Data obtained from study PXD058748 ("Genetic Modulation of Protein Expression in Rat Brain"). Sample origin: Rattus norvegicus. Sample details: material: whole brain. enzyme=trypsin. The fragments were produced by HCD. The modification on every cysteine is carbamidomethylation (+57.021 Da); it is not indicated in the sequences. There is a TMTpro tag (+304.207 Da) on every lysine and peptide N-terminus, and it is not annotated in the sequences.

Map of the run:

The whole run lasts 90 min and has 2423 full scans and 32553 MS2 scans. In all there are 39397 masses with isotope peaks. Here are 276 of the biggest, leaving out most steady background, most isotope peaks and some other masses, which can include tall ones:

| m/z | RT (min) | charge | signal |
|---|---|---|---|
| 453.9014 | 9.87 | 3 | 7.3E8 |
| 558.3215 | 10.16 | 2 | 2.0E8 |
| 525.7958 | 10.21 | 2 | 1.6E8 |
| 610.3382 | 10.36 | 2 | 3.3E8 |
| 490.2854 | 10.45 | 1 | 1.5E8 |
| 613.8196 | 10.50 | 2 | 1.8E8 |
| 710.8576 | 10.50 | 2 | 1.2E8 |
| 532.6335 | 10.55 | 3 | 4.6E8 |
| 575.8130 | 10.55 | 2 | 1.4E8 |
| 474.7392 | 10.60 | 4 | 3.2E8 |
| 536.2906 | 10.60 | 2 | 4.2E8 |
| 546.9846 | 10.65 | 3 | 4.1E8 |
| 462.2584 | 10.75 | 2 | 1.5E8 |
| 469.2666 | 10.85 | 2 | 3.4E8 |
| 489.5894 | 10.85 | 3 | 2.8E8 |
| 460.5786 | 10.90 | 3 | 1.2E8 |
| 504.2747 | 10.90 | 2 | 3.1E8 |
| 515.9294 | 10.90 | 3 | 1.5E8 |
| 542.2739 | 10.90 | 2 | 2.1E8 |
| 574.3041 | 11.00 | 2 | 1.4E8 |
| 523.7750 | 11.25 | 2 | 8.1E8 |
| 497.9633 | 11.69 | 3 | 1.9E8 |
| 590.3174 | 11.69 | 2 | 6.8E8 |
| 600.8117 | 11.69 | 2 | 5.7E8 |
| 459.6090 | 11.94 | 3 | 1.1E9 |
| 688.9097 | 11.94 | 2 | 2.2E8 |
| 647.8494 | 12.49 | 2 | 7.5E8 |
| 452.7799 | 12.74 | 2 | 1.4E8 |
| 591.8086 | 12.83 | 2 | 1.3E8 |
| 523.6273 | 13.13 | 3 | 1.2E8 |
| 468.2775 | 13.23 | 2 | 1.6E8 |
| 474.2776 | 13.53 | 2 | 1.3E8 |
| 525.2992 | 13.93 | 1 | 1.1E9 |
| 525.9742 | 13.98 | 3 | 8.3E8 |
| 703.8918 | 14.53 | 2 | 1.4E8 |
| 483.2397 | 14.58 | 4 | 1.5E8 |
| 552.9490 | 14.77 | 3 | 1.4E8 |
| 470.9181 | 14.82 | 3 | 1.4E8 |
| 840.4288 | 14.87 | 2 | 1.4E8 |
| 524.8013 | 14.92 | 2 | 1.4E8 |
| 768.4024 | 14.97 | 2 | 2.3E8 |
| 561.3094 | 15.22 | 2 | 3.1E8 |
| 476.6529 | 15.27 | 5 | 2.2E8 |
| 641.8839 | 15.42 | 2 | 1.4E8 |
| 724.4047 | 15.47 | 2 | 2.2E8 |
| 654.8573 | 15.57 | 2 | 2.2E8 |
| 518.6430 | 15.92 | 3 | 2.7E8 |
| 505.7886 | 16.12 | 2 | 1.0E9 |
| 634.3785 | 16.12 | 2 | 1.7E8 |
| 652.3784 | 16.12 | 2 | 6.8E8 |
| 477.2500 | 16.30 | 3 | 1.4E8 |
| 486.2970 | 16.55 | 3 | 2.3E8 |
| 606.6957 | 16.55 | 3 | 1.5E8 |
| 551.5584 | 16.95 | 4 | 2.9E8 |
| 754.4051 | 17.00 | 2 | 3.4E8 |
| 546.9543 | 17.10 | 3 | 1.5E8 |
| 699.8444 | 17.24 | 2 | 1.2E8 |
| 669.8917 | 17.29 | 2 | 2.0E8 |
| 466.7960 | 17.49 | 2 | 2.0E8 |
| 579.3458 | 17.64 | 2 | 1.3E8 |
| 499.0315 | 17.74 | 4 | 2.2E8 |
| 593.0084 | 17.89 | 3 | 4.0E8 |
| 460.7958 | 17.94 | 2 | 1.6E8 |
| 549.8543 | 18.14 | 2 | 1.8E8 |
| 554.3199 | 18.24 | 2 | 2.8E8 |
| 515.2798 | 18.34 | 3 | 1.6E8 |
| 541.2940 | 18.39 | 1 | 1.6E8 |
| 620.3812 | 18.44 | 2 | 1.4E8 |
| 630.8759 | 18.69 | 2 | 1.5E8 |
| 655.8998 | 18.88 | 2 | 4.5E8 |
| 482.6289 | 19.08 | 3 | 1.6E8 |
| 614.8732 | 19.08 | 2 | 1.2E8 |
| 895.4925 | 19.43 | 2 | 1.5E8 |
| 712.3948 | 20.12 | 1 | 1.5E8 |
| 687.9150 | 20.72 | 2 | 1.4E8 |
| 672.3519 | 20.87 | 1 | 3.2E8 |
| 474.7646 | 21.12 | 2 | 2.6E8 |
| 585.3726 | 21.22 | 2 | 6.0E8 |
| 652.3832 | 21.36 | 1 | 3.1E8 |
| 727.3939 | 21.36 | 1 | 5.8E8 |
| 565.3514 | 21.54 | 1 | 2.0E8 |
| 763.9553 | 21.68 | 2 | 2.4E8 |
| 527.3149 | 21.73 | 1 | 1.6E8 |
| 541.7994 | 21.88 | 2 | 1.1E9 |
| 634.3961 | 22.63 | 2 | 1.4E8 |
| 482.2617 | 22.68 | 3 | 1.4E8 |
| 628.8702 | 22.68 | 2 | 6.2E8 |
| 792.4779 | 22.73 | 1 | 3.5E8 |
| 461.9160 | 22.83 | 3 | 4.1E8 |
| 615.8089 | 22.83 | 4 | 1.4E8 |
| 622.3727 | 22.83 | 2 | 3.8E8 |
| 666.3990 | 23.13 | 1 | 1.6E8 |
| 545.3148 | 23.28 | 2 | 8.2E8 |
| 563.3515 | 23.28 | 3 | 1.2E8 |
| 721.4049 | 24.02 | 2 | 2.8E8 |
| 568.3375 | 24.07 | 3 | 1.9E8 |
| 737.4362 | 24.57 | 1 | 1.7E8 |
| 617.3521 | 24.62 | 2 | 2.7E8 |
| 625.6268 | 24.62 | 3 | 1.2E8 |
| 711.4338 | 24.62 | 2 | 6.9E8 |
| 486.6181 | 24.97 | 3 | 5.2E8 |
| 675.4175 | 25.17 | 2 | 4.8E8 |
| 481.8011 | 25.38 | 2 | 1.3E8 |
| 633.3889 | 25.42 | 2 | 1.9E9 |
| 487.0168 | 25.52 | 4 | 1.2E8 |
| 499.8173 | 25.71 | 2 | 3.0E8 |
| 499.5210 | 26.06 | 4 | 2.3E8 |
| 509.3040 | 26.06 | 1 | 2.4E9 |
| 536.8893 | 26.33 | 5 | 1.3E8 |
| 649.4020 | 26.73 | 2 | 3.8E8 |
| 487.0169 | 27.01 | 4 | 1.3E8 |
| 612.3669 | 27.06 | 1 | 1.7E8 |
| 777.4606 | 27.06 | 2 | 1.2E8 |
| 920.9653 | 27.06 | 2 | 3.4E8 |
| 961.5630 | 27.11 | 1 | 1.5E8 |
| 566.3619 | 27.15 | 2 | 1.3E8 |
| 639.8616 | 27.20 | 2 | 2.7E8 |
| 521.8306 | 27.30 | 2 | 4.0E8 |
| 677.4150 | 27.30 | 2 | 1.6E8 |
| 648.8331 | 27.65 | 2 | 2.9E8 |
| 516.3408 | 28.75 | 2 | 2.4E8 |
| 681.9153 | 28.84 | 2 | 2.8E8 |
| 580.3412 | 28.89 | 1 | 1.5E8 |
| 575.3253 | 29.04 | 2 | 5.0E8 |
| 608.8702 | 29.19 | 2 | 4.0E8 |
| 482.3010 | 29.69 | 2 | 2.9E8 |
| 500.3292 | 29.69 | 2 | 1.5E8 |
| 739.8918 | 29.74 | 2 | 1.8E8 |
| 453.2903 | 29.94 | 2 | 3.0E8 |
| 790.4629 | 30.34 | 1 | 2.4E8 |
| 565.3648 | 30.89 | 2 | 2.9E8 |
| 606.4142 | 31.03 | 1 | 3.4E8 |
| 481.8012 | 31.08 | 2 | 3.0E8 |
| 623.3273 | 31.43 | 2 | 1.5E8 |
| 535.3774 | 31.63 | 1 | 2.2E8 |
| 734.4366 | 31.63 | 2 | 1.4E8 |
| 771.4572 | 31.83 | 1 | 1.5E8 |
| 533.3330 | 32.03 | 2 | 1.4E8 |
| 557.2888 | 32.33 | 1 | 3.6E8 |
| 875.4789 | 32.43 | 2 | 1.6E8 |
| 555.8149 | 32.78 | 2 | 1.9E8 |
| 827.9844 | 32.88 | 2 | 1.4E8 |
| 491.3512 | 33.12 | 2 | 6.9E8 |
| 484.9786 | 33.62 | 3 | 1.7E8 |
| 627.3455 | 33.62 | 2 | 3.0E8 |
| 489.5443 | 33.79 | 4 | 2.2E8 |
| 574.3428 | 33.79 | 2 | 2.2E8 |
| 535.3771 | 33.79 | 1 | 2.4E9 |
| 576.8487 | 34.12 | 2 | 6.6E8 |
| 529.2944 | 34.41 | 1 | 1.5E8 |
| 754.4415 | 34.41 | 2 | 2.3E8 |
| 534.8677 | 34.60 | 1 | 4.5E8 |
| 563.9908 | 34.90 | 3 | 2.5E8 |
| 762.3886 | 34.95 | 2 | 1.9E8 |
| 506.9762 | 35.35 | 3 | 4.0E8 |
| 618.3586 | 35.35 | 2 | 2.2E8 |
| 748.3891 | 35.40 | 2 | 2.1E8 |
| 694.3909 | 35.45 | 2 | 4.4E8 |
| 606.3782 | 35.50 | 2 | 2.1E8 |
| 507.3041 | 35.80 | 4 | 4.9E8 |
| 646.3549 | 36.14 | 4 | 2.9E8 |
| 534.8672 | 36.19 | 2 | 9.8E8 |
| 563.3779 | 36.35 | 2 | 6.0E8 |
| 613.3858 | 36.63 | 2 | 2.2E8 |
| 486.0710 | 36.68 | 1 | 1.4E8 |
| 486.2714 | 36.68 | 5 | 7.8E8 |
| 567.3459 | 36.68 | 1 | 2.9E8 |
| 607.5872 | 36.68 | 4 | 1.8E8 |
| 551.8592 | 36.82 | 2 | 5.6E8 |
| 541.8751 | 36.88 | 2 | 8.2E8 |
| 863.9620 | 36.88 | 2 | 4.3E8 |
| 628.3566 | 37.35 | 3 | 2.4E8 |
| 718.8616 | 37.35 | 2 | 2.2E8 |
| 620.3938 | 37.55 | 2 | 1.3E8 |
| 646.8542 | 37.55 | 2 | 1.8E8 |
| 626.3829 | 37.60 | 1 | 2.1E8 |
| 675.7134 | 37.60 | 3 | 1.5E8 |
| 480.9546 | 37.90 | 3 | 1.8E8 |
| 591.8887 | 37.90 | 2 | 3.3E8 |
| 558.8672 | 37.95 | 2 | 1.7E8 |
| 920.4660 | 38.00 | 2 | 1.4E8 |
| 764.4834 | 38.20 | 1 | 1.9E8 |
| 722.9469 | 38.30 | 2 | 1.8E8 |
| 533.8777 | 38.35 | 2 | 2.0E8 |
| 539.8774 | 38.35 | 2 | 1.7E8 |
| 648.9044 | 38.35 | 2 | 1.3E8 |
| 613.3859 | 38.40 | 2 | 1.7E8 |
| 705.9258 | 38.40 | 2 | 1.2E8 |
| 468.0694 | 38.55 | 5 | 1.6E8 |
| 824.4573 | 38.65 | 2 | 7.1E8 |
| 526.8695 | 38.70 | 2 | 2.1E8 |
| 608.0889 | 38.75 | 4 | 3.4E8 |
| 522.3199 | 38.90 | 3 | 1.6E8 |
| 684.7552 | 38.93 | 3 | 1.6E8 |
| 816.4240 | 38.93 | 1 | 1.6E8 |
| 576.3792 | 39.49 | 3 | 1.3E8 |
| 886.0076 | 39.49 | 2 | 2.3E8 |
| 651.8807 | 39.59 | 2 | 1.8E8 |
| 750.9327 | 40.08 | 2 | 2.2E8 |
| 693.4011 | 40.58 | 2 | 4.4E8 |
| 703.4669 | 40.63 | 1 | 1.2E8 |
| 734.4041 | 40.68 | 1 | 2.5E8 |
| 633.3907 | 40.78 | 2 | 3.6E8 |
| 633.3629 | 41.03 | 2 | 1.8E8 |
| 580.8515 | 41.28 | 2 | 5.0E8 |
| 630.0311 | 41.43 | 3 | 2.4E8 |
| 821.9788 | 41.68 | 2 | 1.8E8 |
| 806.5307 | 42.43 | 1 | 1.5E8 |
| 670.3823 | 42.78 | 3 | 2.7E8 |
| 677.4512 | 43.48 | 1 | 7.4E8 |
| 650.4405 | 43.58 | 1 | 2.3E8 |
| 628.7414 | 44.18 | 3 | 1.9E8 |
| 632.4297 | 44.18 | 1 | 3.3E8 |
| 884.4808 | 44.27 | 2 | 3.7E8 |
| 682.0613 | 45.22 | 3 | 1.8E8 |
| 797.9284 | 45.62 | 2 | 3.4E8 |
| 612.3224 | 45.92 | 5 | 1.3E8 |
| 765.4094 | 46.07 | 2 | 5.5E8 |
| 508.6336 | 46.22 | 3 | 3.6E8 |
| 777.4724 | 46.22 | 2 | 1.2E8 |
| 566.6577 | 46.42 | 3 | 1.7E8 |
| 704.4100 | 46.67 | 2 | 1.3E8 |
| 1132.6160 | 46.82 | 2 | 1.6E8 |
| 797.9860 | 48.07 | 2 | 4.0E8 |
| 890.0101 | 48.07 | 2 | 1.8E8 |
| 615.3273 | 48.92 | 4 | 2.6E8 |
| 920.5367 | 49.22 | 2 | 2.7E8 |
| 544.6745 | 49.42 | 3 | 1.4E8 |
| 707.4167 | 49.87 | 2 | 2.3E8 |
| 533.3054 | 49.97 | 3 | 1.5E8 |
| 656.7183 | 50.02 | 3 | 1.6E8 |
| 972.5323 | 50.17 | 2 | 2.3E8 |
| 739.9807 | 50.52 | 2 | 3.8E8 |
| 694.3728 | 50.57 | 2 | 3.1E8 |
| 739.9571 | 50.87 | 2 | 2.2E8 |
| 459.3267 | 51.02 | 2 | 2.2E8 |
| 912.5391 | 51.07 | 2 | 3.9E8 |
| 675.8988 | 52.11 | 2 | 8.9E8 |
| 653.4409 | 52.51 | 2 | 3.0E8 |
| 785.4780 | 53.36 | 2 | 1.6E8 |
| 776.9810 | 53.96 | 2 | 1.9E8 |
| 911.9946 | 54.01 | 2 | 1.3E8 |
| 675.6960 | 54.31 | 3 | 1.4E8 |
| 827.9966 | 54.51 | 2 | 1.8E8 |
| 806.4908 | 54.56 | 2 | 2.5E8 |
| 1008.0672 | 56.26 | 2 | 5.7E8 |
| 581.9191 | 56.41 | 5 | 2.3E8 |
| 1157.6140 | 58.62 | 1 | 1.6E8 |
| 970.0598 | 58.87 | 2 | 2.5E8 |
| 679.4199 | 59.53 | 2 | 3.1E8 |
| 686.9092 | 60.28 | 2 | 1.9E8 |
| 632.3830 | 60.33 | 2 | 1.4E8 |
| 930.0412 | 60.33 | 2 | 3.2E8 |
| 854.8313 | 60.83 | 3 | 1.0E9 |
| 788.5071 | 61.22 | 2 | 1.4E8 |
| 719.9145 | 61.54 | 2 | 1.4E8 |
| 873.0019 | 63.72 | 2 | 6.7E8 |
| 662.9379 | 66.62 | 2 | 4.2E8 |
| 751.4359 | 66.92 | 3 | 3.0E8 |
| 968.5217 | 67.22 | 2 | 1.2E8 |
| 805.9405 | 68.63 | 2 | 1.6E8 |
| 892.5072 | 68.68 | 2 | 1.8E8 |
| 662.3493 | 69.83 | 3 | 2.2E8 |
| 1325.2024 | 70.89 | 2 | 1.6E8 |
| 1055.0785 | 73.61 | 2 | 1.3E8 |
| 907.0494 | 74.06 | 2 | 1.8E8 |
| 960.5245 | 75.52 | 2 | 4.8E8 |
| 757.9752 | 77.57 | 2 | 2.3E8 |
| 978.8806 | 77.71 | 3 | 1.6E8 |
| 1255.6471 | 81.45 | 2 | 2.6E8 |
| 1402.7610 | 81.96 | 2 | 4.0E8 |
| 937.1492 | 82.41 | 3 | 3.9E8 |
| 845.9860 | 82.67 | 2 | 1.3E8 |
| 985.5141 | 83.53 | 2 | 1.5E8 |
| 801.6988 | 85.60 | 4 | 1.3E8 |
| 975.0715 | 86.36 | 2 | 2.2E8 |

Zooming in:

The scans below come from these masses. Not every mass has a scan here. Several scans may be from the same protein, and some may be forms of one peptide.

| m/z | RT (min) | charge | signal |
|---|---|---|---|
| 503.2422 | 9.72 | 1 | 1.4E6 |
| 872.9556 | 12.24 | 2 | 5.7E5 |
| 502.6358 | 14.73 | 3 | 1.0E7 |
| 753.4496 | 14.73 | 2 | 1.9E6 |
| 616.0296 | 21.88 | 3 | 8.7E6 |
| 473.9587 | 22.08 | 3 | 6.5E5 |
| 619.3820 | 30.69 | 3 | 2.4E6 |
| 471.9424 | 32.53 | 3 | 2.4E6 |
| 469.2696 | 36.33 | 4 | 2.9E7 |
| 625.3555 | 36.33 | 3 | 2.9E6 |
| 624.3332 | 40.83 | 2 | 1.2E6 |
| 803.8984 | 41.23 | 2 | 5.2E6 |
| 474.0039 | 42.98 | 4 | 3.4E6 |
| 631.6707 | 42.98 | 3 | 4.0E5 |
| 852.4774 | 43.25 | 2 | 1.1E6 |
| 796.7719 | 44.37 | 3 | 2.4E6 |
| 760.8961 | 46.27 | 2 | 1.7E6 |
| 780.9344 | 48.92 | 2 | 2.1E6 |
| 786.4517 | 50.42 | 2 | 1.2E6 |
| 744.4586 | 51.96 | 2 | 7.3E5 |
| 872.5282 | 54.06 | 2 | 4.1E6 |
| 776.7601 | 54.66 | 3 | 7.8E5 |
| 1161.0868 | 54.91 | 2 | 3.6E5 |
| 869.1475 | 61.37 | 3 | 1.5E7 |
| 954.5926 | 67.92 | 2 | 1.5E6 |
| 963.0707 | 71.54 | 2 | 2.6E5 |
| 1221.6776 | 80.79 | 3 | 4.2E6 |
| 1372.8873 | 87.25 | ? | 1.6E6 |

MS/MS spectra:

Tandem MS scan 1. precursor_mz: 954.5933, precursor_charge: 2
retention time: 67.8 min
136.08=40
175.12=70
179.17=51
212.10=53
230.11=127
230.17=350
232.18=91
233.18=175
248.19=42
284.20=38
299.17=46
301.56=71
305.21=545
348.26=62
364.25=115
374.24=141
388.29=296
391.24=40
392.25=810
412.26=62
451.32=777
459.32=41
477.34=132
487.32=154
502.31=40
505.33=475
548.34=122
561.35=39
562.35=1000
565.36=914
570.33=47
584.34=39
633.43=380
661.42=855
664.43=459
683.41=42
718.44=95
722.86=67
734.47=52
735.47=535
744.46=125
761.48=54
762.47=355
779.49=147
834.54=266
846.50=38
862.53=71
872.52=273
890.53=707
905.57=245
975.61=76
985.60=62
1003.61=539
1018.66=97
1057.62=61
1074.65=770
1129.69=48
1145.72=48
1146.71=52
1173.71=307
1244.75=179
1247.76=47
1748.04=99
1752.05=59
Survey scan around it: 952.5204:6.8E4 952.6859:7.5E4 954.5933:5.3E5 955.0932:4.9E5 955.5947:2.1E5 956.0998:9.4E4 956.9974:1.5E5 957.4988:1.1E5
Assignments:
- 451.32: y1
- 565.36: y2
- 664.43: y3
- 735.47: y4
- 834.54: y5
- 905.57: y6
- 1018.66: y7
- 1146.71: y8
- 1247.76: y9
- 392.25: b1
- 505.33: b2
- 562.35: b3
- 661.42: b4
- 762.47: b5
- 890.53: b6
- 1003.61: b7
- 1074.65: b8
- 1173.71: b9
- 1244.75: b10
- 548.34: y2-NH3
- 718.44: y4-NH3
- 1129.69: y8-NH3
- 487.32: b2-H2O
- 744.46: b5-H2O
- 872.52: b6-H2O
- 985.60: b7-H2O
- 1057.62: b8-NH3
- 364.25: a1
- 477.34: a2
- 633.43: a4
- 734.47: a5
- 862.53: a6
- 975.61: a7
- 1145.72: a9
- 212.10: internal TQ-H2O
- 230.11: internal TQ
- 284.20: internal LAV
- 412.26: internal QLAV
- 305.21: tag ion
Best match: SLGVTQLAVAVNK
Reliability: 99%
Competing matches: none found
From: HBS1-like protein (Hbs1l, Q6AXM7)

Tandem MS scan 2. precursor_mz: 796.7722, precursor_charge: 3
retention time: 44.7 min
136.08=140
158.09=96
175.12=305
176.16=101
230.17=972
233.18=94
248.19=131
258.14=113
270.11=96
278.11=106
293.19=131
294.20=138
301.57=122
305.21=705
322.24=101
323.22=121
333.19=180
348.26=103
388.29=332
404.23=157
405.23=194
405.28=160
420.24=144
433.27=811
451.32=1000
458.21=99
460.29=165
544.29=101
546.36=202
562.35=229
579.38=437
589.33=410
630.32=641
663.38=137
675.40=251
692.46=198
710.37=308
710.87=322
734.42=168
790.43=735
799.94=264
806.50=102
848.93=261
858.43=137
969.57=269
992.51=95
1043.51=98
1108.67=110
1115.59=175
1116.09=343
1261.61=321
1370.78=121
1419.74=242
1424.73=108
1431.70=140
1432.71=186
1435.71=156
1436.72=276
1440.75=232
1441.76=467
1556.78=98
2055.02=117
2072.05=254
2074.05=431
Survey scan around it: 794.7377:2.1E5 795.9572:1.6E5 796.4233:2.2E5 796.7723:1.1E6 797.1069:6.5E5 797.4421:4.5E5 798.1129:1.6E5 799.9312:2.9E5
Assignments:
- 451.32: y1
- 579.38: y2
- 692.46: y3
- 806.50: y4
- 969.57: y5
- 799.94: y11++
- 433.27: b1
- 546.36: b2
- 675.40: b3
- 790.43: b4
- 1419.74: b10
- 710.37: b10++
- 848.93: b12++
- 562.35: y2-NH3
- 544.29: b7-NH3++
- 405.28: a1
- 136.08: immonium Y
- 305.21: tag ion
- 710.87: b10++ isotope
Best match: QLEDGRTLSDYNIQK
Reliability: 99%
Competing matches: none found
From: Ubiquitin-ribosomal protein eS31 fusion protein (Rps27a, P62982) (or a close relative)

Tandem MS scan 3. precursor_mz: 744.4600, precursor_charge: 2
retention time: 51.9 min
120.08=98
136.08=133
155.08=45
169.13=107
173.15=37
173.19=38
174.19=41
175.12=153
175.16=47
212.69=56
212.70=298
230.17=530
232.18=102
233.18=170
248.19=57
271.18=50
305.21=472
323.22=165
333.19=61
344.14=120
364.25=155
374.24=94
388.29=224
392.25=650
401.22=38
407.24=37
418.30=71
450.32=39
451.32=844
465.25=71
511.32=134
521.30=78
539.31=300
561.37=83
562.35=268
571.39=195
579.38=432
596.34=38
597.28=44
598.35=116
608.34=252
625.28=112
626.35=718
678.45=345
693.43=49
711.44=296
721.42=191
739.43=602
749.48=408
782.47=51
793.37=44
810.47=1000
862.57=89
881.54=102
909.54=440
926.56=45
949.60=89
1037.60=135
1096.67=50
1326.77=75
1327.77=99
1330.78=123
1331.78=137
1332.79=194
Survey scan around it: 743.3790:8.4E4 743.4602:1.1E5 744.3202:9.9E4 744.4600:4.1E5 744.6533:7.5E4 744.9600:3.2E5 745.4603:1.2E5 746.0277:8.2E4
Assignments:
- 451.32: y1
- 579.38: y2
- 678.45: y3
- 749.48: y4
- 862.57: y5
- 949.60: y6
- 1096.67: y7
- 392.25: b1
- 539.31: b2
- 626.35: b3
- 739.43: b4
- 810.47: b5
- 909.54: b6
- 1037.60: b7
- 561.37: y2-H2O
- 562.35: y2-NH3
- 521.30: b2-H2O
- 608.34: b3-H2O
- 721.42: b4-H2O
- 364.25: a1
- 511.32: a2
- 598.35: a3
- 711.44: a4
- 782.47: a5
- 881.54: a6
- 120.08: immonium F
- 305.21: tag ion
Best match: SFSIAVQK
Reliability: 99%
Competing matches: none found
From: Exocyst complex component 6 (Exoc6, O54923)

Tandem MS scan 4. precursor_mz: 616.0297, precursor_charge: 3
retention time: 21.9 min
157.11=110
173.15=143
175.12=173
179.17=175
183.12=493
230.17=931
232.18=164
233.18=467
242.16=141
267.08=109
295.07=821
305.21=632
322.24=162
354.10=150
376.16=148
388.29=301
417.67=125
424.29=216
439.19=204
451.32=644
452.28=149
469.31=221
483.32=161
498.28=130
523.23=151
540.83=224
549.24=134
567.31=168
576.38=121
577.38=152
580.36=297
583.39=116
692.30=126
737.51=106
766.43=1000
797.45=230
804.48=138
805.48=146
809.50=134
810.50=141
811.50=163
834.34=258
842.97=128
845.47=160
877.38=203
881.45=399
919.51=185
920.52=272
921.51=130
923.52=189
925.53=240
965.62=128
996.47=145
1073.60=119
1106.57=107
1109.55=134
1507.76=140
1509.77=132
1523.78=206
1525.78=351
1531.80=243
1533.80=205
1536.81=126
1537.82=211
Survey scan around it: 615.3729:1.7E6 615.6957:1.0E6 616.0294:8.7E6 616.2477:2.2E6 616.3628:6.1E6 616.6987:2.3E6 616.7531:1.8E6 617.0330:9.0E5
Assignments:
- 451.32: y1
- 580.36: y2
- 766.43: y4
- 881.45: y5
- 996.47: y6
- 1109.55: y7
- 737.51: b1
- 965.62: b3
- 483.32: b3++
- 540.83: b4++
- 305.21: tag ion
Best match: KLDDGEEK
Reliability: 99%
Competing matches: none found
From: Liprin-alpha-4 (Ppfia4, Q91Z80)

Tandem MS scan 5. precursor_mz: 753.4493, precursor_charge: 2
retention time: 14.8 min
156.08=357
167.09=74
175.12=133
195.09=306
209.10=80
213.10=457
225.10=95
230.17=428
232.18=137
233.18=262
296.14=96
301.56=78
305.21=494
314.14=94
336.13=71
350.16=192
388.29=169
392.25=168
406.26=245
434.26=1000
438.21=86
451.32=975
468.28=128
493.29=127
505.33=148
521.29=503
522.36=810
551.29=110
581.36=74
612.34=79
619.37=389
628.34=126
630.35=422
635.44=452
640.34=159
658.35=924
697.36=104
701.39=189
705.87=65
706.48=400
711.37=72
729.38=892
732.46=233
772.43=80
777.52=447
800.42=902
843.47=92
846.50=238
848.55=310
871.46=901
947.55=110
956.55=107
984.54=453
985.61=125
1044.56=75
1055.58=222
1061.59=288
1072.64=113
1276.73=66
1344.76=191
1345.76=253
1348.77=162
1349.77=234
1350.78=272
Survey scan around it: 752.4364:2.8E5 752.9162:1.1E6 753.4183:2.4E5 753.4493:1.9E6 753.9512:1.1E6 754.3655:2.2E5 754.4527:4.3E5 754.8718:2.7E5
Assignments:
- 451.32: y1
- 522.36: y2
- 635.44: y3
- 706.48: y4
- 777.52: y5
- 848.55: y6
- 985.61: y7
- 1072.64: y8
- 434.26: b1
- 521.29: b2
- 658.35: b3
- 729.38: b4
- 800.42: b5
- 871.46: b6
- 984.54: b7
- 1055.58: b8
- 505.33: y2-NH3
- 640.34: b3-H2O
- 711.37: b4-H2O
- 406.26: a1
- 493.29: a2
- 630.35: a3
- 701.39: a4
- 772.43: a5
- 843.47: a6
- 956.55: a7
- 209.10: internal HA
- 225.10: internal SH
- 296.14: internal SHA
- 305.21: tag ion
Best match: ESHAAALAK
Reliability: 99%
Competing matches: none found
From: Small G protein signaling modulator 1 (Sgsm1, A0A8I6A6E1)

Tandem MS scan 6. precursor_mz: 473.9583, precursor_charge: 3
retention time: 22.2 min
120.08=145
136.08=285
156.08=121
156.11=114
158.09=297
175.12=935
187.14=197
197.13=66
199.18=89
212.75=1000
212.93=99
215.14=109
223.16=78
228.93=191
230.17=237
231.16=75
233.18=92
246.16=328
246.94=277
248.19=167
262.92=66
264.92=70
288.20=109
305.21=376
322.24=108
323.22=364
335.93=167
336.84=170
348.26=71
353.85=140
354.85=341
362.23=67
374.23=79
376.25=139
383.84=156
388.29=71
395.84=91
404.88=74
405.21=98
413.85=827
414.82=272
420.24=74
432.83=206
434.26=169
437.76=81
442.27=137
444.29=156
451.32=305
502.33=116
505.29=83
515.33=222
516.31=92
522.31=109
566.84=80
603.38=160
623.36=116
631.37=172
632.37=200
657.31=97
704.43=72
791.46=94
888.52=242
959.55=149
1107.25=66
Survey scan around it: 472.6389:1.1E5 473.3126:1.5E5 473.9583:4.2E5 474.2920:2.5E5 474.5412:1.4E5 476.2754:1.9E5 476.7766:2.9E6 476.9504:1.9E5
Assignments:
- 175.12: y1
- 288.20: y2
- 502.33: y4
- 603.38: y5
- 704.43: y6
- 791.46: y7
- 888.52: y8
- 959.55: y9
- 231.16: b1++
- 516.31: b7++
- 566.84: b8++
- 158.09: y1-NH3
- 515.33: b2-NH3
- 305.21: tag ion
Best match: RAPSTTLTLR
Reliability: 99%
Competing matches: none found
From: SH3 and multiple ankyrin repeat domains protein 3 (Shank3, Q9JLU4)

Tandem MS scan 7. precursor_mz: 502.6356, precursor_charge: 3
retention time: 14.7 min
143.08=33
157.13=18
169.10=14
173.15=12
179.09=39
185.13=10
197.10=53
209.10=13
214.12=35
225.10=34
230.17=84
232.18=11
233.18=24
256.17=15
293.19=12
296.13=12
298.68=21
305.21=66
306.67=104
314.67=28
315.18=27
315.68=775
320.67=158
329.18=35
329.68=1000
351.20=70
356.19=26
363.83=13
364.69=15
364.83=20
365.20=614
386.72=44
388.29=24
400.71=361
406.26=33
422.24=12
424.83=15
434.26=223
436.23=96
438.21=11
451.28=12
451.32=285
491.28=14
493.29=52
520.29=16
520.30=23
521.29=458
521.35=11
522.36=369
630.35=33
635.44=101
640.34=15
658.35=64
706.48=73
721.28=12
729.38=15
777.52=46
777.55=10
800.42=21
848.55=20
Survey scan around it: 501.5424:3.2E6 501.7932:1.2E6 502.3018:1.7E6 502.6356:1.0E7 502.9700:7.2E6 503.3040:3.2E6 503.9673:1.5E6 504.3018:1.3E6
Same neutral mass as scan 5, at another charge and at about the same time. Shared peaks include scan 5's b4, b5, y1, y2, y3, y4, y5 and y6.
Assignments:
- 451.32: y1
- 522.36: y2
- 635.44: y3
- 706.48: y4
- 777.52: y5
- 848.55: y6
- 434.26: b1
- 521.29: b2
- 658.35: b3
- 329.68: b3++
- 729.38: b4
- 365.20: b4++
- 800.42: b5
- 400.71: b5++
- 436.23: b6++
- 640.34: b3-H2O
- 320.67: b3-H2O++
- 356.19: b4-H2O++
- 406.26: a1
- 493.29: a2
- 630.35: a3
- 143.08: internal AA
- 157.13: internal AL-CO
- 185.13: internal AL
- 197.10: internal SH-CO
- 209.10: internal HA
- 214.12: internal AAA
- 225.10: internal SH
- 256.17: internal AAL
- 296.13: internal SHA
- 305.21: tag ion
Best match: ESHAAALAK
Reliability: 99%
Competing matches: none found
From: Small G protein signaling modulator 1 (Sgsm1, A0A8I6A6E1)

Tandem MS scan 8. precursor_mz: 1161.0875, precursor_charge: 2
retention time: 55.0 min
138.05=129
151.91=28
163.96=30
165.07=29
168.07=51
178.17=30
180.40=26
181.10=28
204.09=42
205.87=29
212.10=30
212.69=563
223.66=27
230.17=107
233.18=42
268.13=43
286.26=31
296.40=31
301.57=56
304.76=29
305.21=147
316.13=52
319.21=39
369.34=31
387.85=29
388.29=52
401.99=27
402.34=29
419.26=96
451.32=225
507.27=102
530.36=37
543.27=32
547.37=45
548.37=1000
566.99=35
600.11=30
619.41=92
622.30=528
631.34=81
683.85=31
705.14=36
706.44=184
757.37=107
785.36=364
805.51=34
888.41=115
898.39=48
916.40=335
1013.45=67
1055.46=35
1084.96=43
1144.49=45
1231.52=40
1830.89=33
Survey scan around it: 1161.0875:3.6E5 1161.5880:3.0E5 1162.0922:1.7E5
Assignments:
- 451.32: y1
- 548.37: y2
- 619.41: y3
- 706.44: y4
- 805.51: y5
- 507.27: b2
- 622.30: b3
- 785.36: b4
- 916.40: b5
- 1013.45: b6
- 1144.49: b7
- 1231.52: b8
- 530.36: y2-H2O
- 898.39: b5-H2O
- 757.37: a4
- 888.41: a5
- 316.13: internal PMS
- 543.27: internal PTSVSA
- 305.21: tag ion
Best match: SDDYMPMSPTSVSAPK
Reliability: 99%
Competing matches: none found
From: Insulin receptor substrate 2 (Irs2, F1MAL5)

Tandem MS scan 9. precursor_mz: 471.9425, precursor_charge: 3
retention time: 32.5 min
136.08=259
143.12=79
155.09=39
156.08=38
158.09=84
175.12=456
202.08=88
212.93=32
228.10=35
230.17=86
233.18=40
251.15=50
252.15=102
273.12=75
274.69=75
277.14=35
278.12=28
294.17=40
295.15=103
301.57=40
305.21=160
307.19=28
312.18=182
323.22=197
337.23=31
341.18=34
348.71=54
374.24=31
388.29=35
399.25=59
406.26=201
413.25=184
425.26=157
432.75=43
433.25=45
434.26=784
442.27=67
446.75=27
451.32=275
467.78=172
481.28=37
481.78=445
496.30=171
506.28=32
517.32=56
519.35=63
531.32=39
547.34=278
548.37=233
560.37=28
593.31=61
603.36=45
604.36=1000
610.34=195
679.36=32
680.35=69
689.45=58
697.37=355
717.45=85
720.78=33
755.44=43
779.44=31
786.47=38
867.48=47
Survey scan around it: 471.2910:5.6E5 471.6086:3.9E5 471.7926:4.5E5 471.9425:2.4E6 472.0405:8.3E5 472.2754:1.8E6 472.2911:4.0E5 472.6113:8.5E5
Assignments:
- 175.12: y1
- 312.18: y2
- 425.26: y3
- 496.30: y4
- 610.34: y5
- 697.37: y6
- 867.48: y8
- 434.26: b1
- 547.34: b2
- 604.36: b3
- 717.45: b4
- 158.09: y1-NH3
- 294.17: y2-H2O
- 295.15: y2-NH3
- 593.31: y5-NH3
- 679.36: y6-H2O
- 680.35: y6-NH3
- 481.78: y9-H2O++
- 786.47: b5-H2O
- 406.26: a1
- 519.35: a2
- 689.45: a4
- 202.08: internal SN
- 251.15: internal LH
- 273.12: internal SNA
- 305.21: tag ion
Best match: EIGISNALHR
Reliability: 99%
Competing matches: none found
From: Liprin-alpha-4 (Ppfia4, Q91Z80)

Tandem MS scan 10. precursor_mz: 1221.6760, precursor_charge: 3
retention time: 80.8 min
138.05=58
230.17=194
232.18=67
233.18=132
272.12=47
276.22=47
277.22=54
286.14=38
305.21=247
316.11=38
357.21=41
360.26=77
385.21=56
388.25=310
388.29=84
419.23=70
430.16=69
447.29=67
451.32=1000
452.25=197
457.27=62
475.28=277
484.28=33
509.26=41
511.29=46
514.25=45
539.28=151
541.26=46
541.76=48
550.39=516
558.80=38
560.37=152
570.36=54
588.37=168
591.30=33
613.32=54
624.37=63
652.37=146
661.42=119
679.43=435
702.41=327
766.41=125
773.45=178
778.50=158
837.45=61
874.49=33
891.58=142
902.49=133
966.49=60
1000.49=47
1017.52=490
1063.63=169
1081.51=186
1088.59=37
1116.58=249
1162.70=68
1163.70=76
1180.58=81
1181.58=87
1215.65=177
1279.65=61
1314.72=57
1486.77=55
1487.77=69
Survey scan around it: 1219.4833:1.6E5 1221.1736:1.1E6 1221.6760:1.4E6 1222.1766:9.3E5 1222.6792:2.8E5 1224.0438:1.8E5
Assignments:
- 451.32: y1
- 550.39: y2
- 679.43: y3
- 452.25: b1
- 652.37: b3
- 1017.52: b6
- 509.26: b6++
- 1116.58: b7
- 558.80: b7++
- 661.42: y3-H2O
- 588.37: b3-CH4SO
- 624.37: a3
- 1088.59: a7
- 305.21: tag ion
Best match: M(ox)LSHMPVESKPSAGLAHSAPALFEVK
Reliability: 90%
Competing matches: none found
From: Lysosome-associated membrane glycoprotein 1 (Lamp1, A0A8I6AQY4)

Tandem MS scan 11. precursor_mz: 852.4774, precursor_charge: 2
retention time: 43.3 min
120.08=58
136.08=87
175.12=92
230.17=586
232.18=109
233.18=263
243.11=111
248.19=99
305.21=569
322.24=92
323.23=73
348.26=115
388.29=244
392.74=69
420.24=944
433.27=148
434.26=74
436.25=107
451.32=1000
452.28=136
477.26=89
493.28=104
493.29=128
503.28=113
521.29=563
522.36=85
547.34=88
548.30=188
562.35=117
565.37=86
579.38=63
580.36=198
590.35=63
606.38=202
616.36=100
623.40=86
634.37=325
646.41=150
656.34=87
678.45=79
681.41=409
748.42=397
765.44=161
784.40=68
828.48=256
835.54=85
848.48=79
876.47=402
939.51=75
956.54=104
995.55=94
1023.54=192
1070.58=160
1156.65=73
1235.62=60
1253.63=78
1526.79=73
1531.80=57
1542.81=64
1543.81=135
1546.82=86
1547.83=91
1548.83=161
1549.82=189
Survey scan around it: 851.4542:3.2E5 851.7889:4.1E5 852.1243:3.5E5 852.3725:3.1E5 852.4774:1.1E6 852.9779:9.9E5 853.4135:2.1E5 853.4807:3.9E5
Assignments:
- 451.32: y1
- 580.36: y2
- 681.41: y3
- 828.48: y4
- 956.54: y5
- 1070.58: y6
- 420.24: b1
- 521.29: b2
- 634.37: b3
- 748.42: b4
- 876.47: b5
- 1023.54: b6
- 1253.63: b8
- 562.35: y2-H2O
- 939.51: y5-NH3
- 503.28: b2-H2O
- 616.36: b3-H2O
- 1235.62: b8-H2O
- 493.29: a2
- 606.38: a3
- 848.48: a5
- 995.55: a6
- 243.11: internal NQ
- 120.08: immonium F
- 305.21: tag ion
Best match: DTINQFTEK
Reliability: 99%
Competing matches: none found
From: A-kinase anchoring protein 9 (Akap9, A0A0G2K548)

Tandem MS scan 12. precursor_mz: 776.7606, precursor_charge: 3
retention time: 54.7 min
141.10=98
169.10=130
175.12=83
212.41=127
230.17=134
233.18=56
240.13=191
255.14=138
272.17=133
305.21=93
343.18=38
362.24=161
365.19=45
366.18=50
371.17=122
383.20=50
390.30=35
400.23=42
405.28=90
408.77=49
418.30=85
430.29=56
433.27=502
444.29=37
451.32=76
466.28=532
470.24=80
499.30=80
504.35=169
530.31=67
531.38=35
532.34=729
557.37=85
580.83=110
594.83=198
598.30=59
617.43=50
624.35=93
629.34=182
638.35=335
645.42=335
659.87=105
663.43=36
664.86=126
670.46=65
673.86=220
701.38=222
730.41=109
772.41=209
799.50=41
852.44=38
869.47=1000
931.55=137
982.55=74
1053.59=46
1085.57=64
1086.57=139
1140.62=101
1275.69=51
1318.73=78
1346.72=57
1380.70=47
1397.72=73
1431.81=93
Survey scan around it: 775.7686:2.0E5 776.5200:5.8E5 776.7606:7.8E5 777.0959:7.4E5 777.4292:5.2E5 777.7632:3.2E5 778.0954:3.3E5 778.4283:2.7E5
Assignments:
- 175.12: y1
- 272.17: y2
- 400.23: y3
- 499.30: y4
- 701.38: y6
- 772.41: y7
- 869.47: y8
- 982.55: y9
- 1053.59: y10
- 1140.62: y11
- 1397.72: y13
- 408.77: b4++
- 931.55: b5
- 466.28: b5++
- 530.31: b6++
- 594.83: b7++
- 1275.69: b8
- 638.35: b8++
- 1346.72: b9
- 673.86: b9++
- 730.41: b10++
- 255.14: y2-NH3
- 383.20: y3-NH3
- 852.44: y8-NH3
- 1380.70: y13-NH3
- 557.37: b2-NH3
- 670.46: b3-NH3
- 799.50: b4-NH3
- 629.34: b8-H2O++
- 664.86: b9-H2O++
- 1318.73: a9
- 141.10: internal PA-CO
- 169.10: internal PA
- 240.13: internal PAA
- 371.17: internal PAAM
- 470.24: internal PAAMV
- 598.30: internal PAAMVQ
- 305.21: tag ion
Best match: RILEDQESALPAAMVQPR
Reliability: 99%
Competing matches: none found
From: 6-phosphogluconolactonase (Pgls, P85971)

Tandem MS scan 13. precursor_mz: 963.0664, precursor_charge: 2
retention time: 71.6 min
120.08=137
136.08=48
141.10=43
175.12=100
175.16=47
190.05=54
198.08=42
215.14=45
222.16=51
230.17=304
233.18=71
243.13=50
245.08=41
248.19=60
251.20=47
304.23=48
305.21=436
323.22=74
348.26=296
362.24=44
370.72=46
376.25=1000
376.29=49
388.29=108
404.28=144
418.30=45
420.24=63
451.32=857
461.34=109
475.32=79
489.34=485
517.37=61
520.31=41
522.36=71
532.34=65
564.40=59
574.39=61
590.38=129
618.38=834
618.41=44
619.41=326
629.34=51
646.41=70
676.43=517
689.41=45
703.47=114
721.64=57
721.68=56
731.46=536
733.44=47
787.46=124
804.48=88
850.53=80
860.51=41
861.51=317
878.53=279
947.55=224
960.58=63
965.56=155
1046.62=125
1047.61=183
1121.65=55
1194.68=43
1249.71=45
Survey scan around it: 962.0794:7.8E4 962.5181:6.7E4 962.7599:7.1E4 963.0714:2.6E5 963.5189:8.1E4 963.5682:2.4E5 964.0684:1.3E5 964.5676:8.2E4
Assignments:
- 451.32: y1
- 522.36: y2
- 619.41: y3
- 676.43: y4
- 861.51: y6
- 960.58: y7
- 1047.61: y8
- 1194.68: y9
- 376.25: b1
- 489.34: b2
- 618.38: b3
- 731.46: b4
- 878.53: b5
- 965.56: b6
- 1121.65: b8
- 1249.71: b9
- 787.46: y5-NH3
- 947.55: b6-H2O
- 1046.62: b7-H2O
- 348.26: a1
- 461.34: a2
- 590.38: a3
- 703.47: a4
- 850.53: a5
- 215.14: internal IE-CO
- 243.13: internal IE
- 120.08: immonium F
- 305.21: tag ion
Best match: AIELFSVGQGPAK
Reliability: 99%
Competing matches: none found
From: Glycylpeptide N-tetradecanoyltransferase 1 (Nmt1, Q8K1Q0)

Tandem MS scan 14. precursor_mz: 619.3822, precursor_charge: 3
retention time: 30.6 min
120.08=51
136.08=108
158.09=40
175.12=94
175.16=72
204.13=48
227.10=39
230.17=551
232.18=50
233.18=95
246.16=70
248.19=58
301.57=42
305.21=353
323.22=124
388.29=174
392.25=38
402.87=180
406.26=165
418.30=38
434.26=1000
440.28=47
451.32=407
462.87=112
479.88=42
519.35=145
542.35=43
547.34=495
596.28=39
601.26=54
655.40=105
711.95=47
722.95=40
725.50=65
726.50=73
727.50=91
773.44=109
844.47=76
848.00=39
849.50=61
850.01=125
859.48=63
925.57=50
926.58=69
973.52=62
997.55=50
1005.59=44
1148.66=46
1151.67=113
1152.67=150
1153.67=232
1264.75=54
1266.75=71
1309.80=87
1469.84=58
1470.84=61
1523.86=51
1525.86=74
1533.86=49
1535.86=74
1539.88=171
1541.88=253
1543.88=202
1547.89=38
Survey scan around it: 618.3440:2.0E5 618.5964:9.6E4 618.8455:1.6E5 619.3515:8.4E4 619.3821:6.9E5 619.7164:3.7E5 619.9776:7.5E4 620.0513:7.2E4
Assignments:
- 451.32: y1
- 542.35: y4++
- 1309.80: y6
- 655.40: y6++
- 711.95: y7++
- 434.26: b1
- 547.34: b2
- 773.44: b4
- 844.47: b5
- 973.52: b6
- 406.26: a1
- 519.35: a2
- 859.48: internal PEAEK
- 305.21: tag ion
Best match: ELPEAEKK
Reliability: 99%
Competing matches: none found
From: Transcription factor A, mitochondrial (Tfam, Q91ZW1)

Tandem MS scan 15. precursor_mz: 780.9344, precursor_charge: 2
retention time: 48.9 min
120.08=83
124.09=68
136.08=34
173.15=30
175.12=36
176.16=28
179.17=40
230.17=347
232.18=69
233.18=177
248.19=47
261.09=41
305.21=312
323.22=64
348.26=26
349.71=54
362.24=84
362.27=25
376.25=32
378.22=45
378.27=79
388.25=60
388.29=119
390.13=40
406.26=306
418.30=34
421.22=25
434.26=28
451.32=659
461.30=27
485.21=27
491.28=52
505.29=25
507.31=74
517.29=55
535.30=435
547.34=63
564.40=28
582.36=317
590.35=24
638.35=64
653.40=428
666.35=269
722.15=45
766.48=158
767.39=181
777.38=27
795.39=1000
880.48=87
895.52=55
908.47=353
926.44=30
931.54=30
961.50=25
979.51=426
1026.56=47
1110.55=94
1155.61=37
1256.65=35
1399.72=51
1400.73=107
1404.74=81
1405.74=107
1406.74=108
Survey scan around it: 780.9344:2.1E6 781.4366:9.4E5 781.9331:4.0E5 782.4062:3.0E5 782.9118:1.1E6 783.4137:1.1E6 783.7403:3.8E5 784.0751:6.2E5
Assignments:
- 451.32: y1
- 582.36: y2
- 653.40: y3
- 766.48: y4
- 895.52: y5
- 1026.56: y6
- 1155.61: y7
- 406.26: b1
- 535.30: b2
- 666.35: b3
- 795.39: b4
- 908.47: b5
- 979.51: b6
- 1110.55: b7
- 517.29: b2-H2O
- 777.38: b4-H2O
- 961.50: b6-H2O
- 378.27: a1
- 507.31: a2
- 638.35: a3
- 767.39: a4
- 880.48: a5
- 261.09: internal EM
- 390.13: internal EME
- 305.21: tag ion
Best match: TEMEIAMK
Reliability: 99%
Competing matches: none found
From: RUN and FYVE domain-containing protein 1 (Rufy1, F1LR42)

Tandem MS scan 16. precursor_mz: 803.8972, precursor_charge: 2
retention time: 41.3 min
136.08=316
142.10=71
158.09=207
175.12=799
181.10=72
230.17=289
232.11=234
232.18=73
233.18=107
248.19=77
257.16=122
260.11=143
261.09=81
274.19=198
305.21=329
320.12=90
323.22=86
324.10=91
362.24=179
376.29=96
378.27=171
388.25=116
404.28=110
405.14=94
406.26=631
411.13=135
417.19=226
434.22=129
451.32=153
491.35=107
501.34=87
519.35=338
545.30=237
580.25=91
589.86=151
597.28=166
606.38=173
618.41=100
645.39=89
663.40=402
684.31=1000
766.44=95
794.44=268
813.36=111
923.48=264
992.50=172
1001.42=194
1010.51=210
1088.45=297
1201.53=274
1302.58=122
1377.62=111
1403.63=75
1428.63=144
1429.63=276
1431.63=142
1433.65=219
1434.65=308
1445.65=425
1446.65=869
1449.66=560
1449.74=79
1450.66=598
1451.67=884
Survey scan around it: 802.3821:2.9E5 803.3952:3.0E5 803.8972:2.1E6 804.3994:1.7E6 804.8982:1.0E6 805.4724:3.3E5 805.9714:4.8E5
Assignments:
- 175.12: y1
- 274.19: y2
- 434.22: y3
- 597.28: y4
- 684.31: y5
- 813.36: y6
- 1001.42: y8
- 1088.45: y9
- 1201.53: y10
- 406.26: b1
- 519.35: b2
- 606.38: b3
- 663.40: b4
- 794.44: b5
- 923.48: b6
- 1010.51: b7
- 158.09: y1-NH3
- 257.16: y2-NH3
- 417.19: y3-NH3
- 580.25: y4-NH3
- 501.34: b2-H2O
- 645.39: b4-H2O
- 992.50: b7-H2O
- 378.27: a1
- 491.35: a2
- 766.44: a5
- 232.11: internal CV-CO
- 260.11: internal CV
- 261.09: internal ME
- 324.10: internal YC
- 405.14: internal SGME
- 411.13: internal SYC
- 136.08: immonium Y
- 305.21: tag ion
Best match: TLSGMESYCVR
Reliability: 99%
Competing matches: none found
From: T-complex protein 1 subunit delta (Cct4, Q7TPB1)

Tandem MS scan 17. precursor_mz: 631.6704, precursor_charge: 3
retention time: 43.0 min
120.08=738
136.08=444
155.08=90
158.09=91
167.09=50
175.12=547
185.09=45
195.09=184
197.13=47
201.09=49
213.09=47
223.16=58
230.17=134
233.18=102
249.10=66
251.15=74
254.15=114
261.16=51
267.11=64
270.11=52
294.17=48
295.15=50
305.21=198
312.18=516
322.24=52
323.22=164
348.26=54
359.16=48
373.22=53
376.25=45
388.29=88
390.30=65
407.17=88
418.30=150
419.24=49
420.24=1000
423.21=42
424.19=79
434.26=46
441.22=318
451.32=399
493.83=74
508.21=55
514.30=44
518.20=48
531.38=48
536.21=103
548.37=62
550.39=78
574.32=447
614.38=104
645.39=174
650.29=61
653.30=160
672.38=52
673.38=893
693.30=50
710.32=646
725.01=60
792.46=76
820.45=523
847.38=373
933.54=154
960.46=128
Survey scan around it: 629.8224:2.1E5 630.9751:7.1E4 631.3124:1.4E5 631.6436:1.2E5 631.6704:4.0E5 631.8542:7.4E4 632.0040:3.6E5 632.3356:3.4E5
Assignments:
- 175.12: y1
- 312.18: y2
- 441.22: y3
- 653.30: y5
- 710.32: y6
- 847.38: y7
- 424.19: y7++
- 960.46: y8
- 420.24: b1
- 574.32: b3
- 673.38: b4
- 820.45: b5
- 933.54: b6
- 158.09: y1-NH3
- 294.17: y2-H2O
- 295.15: y2-NH3
- 423.21: y3-H2O
- 693.30: y6-NH3
- 645.39: a4
- 792.46: a5
- 155.08: internal PG
- 167.09: internal HG-CO
- 185.09: internal PD-CO
- 195.09: internal HG
- 213.09: internal PD
- 223.16: internal IH-CO
- 249.10: internal EH-H2O
- 251.15: internal IH
- 254.15: internal PGV
- 261.16: internal FL
- 267.11: internal EH
- 270.11: internal GPD
- 407.17: internal HGPD
- 514.30: internal PGVFL
- 120.08: immonium F
- 305.21: tag ion
Best match: DPGVFLIHGPDEHR
Reliability: 99%
Competing matches: none found
From: alpha-1,2-Mannosidase (Man1a2, D3ZR49)

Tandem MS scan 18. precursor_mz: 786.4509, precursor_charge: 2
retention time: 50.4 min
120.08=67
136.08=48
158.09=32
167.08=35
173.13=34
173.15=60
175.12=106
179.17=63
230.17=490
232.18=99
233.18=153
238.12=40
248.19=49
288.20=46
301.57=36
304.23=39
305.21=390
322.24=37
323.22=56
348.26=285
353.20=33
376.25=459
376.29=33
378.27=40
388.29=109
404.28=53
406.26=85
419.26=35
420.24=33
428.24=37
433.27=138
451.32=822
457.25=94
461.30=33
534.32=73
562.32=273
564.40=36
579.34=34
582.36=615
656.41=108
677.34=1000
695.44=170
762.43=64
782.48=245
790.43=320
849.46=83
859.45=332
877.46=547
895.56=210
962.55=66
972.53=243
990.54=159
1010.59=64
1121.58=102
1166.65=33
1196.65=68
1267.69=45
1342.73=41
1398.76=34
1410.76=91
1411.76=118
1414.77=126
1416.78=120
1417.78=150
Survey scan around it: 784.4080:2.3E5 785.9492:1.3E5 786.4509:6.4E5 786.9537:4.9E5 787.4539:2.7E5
Assignments:
- 451.32: y1
- 582.36: y2
- 695.44: y3
- 782.48: y4
- 895.56: y5
- 1010.59: y6
- 1196.65: y8
- 376.25: b1
- 433.27: b2
- 562.32: b3
- 677.34: b4
- 790.43: b5
- 877.46: b6
- 990.54: b7
- 1121.58: b8
- 859.45: b6-H2O
- 972.53: b7-H2O
- 348.26: a1
- 534.32: a3
- 762.43: a5
- 849.46: a6
- 962.55: a7
- 305.21: tag ion
Best match: AGEDLSIMK
Reliability: 99%
Competing matches: none found
From: Zinc finger ZZ-type and EF-hand domain containing 1 (Zzef1, D3ZG78)

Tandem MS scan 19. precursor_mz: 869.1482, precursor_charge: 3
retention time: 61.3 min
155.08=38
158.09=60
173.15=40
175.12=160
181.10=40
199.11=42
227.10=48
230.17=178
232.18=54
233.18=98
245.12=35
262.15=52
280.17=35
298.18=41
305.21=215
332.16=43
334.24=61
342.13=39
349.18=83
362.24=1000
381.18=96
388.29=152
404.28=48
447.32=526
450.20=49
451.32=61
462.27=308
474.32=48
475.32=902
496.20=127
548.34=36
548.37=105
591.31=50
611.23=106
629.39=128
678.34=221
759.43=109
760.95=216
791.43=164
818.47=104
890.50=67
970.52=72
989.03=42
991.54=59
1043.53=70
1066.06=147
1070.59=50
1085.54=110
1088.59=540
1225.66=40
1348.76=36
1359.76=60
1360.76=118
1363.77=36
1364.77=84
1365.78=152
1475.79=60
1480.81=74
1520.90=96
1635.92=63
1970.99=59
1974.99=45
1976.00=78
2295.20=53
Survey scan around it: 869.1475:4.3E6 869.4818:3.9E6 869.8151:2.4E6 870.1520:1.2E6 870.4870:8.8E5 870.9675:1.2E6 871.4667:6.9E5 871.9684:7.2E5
Assignments:
- 175.12: y1
- 262.15: y2
- 349.18: y3
- 462.27: y4
- 591.31: y5
- 678.34: y6
- 791.43: y7
- 890.50: y8
- 991.54: y9
- 1088.59: y10
- 1520.90: y11
- 760.95: y11++
- 1635.92: y12
- 818.47: y12++
- 989.03: y15++
- 1066.06: y17++
- 362.24: b1
- 475.32: b2
- 629.39: b4
- 970.52: b7
- 1085.54: b8
- 759.43: b9++
- 158.09: y1-NH3
- 245.12: y2-NH3
- 332.16: y3-NH3
- 1070.59: y10-H2O
- 334.24: a1
- 447.32: a2
- 155.08: internal PG
- 181.10: internal PT-H2O
- 199.11: internal PT
- 227.10: internal PE
- 280.17: internal PTV-H2O
- 298.18: internal PTV
- 342.13: internal PED
- 381.18: internal PGPE
- 496.20: internal PGPED
- 548.34: internal DK
- 611.23: internal PGPEDD
- 305.21: tag ion
Best match: GLPGPEDDKPTVISELSSR
Reliability: 99%
Competing matches: none found
From: SH3 and multiple ankyrin repeat domains protein 3 (Shank3, Q9JLU4)

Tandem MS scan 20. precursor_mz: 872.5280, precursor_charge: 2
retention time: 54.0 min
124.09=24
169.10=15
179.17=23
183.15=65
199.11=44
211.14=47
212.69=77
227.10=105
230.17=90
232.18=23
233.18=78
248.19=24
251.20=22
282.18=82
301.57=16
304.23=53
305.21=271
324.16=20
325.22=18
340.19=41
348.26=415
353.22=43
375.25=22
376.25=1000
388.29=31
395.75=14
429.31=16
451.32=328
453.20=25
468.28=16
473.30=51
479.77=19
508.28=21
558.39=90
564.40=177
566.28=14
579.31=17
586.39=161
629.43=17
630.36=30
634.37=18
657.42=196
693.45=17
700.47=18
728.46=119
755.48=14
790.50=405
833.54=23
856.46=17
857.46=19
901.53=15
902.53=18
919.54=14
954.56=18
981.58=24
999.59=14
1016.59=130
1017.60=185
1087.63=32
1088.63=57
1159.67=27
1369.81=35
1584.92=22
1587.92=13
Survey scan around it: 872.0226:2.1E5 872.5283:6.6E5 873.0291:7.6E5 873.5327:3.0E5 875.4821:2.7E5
Assignments:
- 451.32: y1
- 564.40: y2
- 693.45: y3
- 790.50: y4
- 919.54: y5
- 1016.59: y6
- 1087.63: y7
- 376.25: b1
- 473.30: b2
- 586.39: b3
- 657.42: b4
- 728.46: b5
- 954.56: b7
- 901.53: y5-H2O
- 348.26: a1
- 558.39: a3
- 629.43: a4
- 700.47: a5
- 169.10: internal AP
- 183.15: internal PI-CO
- 199.11: internal PE-CO
- 211.14: internal PI
- 227.10: internal PE
- 282.18: internal PIA
- 324.16: internal PEP
- 340.19: internal PEL
- 353.22: internal PIAA
- 453.20: internal PEPE
- 566.28: internal PEPEL
- 579.31: internal PIAAPE
- 305.21: tag ion
- 902.53: y5-H2O isotope
Best match: APIAAPEPELK
Reliability: 99%
Competing matches: none found
From: Protein 4.1 (Epb41, A6ISR5)

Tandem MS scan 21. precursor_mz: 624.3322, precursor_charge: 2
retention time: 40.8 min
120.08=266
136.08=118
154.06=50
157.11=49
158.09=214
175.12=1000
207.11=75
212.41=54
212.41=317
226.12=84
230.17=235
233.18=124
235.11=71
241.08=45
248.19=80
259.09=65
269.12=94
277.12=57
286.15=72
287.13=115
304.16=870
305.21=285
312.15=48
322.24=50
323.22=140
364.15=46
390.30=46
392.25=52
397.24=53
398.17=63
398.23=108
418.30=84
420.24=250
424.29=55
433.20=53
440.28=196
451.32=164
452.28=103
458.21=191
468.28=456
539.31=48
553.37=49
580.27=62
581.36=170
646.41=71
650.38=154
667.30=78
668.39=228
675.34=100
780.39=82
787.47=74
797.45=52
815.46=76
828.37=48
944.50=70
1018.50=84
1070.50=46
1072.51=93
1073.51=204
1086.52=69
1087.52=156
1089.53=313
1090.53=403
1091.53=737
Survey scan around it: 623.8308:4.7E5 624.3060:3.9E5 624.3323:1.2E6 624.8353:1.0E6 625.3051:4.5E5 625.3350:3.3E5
Assignments:
- 175.12: y1
- 304.16: y2
- 433.20: y3
- 580.27: y4
- 667.30: y5
- 780.39: y6
- 468.28: b1
- 581.36: b2
- 668.39: b3
- 815.46: b4
- 944.50: b5
- 157.11: y1-H2O
- 158.09: y1-NH3
- 286.15: y2-H2O
- 287.13: y2-NH3
- 650.38: b3-H2O
- 797.45: b4-H2O
- 440.28: a1
- 553.37: a2
- 787.47: a4
- 207.11: internal SF-CO
- 235.11: internal SF
- 241.08: internal EE-H2O
- 259.09: internal EE
- 277.12: internal FE
- 364.15: internal SFE
- 120.08: immonium F
- 136.08: immonium Y
- 305.21: tag ion
Best match: YISFEER
Reliability: 90%
Competing matches: none found
From: Four and a half LIM domains protein 2 (Fhl2, O35115)

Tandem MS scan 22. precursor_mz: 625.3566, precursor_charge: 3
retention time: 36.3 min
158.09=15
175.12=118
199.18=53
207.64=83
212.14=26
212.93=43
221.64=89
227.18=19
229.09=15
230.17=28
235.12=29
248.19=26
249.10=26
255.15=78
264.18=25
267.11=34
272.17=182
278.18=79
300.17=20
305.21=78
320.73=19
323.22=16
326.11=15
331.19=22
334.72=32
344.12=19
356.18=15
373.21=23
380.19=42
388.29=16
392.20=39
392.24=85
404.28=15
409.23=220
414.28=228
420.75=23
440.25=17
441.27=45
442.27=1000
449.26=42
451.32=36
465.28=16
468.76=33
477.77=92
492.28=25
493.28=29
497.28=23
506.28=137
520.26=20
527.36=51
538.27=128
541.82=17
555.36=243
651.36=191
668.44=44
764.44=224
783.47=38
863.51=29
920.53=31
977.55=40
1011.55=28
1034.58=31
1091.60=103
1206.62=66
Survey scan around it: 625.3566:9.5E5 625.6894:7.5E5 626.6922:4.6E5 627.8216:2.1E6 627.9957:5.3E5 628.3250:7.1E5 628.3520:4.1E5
Assignments:
- 175.12: y1
- 272.17: y2
- 409.23: y3
- 538.27: y4
- 651.36: y5
- 764.44: y6
- 863.51: y7
- 920.53: y8
- 977.55: y9
- 1034.58: y10
- 1091.60: y11
- 1206.62: y12
- 442.27: b1
- 221.64: b1++
- 555.36: b2
- 278.18: b2++
- 668.44: b3
- 334.72: b3++
- 783.47: b4
- 392.24: b4++
- 420.75: b5++
- 449.26: b6++
- 477.77: b7++
- 1011.55: b8
- 506.28: b8++
- 158.09: y1-NH3
- 255.15: y2-NH3
- 392.20: y3-NH3
- 520.26: y4-H2O
- 440.25: b6-H2O++
- 468.76: b7-H2O++
- 497.28: b8-H2O++
- 414.28: a1
- 527.36: a2
- 199.18: internal IL-CO
- 227.18: internal IL
- 229.09: internal GGGG
- 235.12: internal HP
- 249.10: internal EH-H2O
- 267.11: internal EH
- 380.19: internal IEH
- 493.28: internal IIEH
- 305.21: tag ion
Best match: HILDGGGGVIIEHPR
Reliability: 99%
Competing matches: none found
From: Family with sequence similarity 171, member B (Fam171b, D3ZTG3)

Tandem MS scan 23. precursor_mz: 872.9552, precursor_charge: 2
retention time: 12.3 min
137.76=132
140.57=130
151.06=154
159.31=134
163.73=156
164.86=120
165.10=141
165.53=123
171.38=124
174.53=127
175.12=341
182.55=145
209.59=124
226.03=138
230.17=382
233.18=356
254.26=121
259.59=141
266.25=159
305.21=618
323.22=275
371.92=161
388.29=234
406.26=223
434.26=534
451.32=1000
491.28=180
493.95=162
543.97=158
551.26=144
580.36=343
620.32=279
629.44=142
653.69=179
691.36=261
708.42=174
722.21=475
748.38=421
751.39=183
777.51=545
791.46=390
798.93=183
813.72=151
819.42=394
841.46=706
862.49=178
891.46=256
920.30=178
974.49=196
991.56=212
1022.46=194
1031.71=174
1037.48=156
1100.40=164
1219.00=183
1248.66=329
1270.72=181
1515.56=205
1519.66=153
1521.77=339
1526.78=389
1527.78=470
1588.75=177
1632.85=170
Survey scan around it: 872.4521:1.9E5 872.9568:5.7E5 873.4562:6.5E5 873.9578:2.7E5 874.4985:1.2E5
Assignments:
- 451.32: y1
- 580.36: y2
- 708.42: y3
- 434.26: b1
- 491.28: b2
- 620.32: b3
- 691.36: b4
- 748.38: b5
- 819.42: b6
- 1037.48: b8
- 791.46: y4-CH4SO
- 862.49: y5-CH4SO
- 406.26: a1
- 305.21: tag ion
Best match: EGEAGAAM(ox)QEK
Reliability: 99%
Competing matches: none found
From: RCG19966 (Tspyl4, F7EPM0)

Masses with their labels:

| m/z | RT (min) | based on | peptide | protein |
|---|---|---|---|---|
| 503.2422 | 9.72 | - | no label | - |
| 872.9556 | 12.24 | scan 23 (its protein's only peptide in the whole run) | EGEAGAAM(ox)QEK | Tspyl4 (rests on one peptide) |
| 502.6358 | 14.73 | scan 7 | ESHAAALAK | Sgsm1 |
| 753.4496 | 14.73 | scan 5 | ESHAAALAK | Sgsm1 |
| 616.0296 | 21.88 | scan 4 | KLDDGEEK | Ppfia4 |
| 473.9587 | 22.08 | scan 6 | RAPSTTLTLR | Shank3 |
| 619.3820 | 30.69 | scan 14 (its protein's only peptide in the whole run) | ELPEAEKK | Tfam (rests on one peptide) |
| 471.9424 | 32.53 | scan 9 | EIGISNALHR | Ppfia4 |
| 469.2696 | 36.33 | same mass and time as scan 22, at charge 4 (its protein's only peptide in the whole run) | HILDGGGGVIIEHPR | Fam171b (rests on one peptide) |
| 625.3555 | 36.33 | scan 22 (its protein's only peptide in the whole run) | HILDGGGGVIIEHPR | Fam171b (rests on one peptide) |
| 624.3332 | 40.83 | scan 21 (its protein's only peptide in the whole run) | YISFEER | Fhl2 (rests on one peptide) |
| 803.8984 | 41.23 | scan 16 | TLSGMESYCVR | Cct4 |
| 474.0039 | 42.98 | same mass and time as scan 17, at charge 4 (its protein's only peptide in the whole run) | DPGVFLIHGPDEHR | Man1a2 (rests on one peptide) |
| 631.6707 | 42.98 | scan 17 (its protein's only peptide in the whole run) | DPGVFLIHGPDEHR | Man1a2 (rests on one peptide) |
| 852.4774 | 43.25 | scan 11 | DTINQFTEK | Akap9 |
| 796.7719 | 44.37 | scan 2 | QLEDGRTLSDYNIQK | Rps27a (or a close relative) |
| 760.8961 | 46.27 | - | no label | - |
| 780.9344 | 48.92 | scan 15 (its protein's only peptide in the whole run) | TEMEIAMK | Rufy1 (rests on one peptide) |
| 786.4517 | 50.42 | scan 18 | AGEDLSIMK | Zzef1 |
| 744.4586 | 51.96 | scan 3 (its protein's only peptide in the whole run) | SFSIAVQK | Exoc6 (rests on one peptide) |
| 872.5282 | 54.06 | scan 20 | APIAAPEPELK | Epb41 |
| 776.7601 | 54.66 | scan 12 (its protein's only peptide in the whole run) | RILEDQESALPAAMVQPR | Pgls (rests on one peptide) |
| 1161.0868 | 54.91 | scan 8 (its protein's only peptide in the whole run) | SDDYMPMSPTSVSAPK | Irs2 (rests on one peptide) |
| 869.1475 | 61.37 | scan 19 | GLPGPEDDKPTVISELSSR | Shank3 |
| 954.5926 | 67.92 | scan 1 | SLGVTQLAVAVNK | Hbs1l |
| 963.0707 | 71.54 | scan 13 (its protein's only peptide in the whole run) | AIELFSVGQGPAK | Nmt1 (rests on one peptide) |
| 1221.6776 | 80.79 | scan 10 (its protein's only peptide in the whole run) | M(ox)LSHMPVESKPSAGLAHSAPALFEVK | Lamp1 (rests on one peptide) |
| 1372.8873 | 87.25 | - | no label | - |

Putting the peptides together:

- Scans 4 and 9: 2 peptides of Liprin-alpha-4 (Ppfia4, Q91Z80). These scans cover residues 732-741 and 965-972 of its 1043 residues.
- Scans 6 and 19: 2 peptides of SH3 and multiple ankyrin repeat domains protein 3 (Shank3, Q9JLU4). These scans cover residues 682-691 and 1483-1501 of its 1740 residues.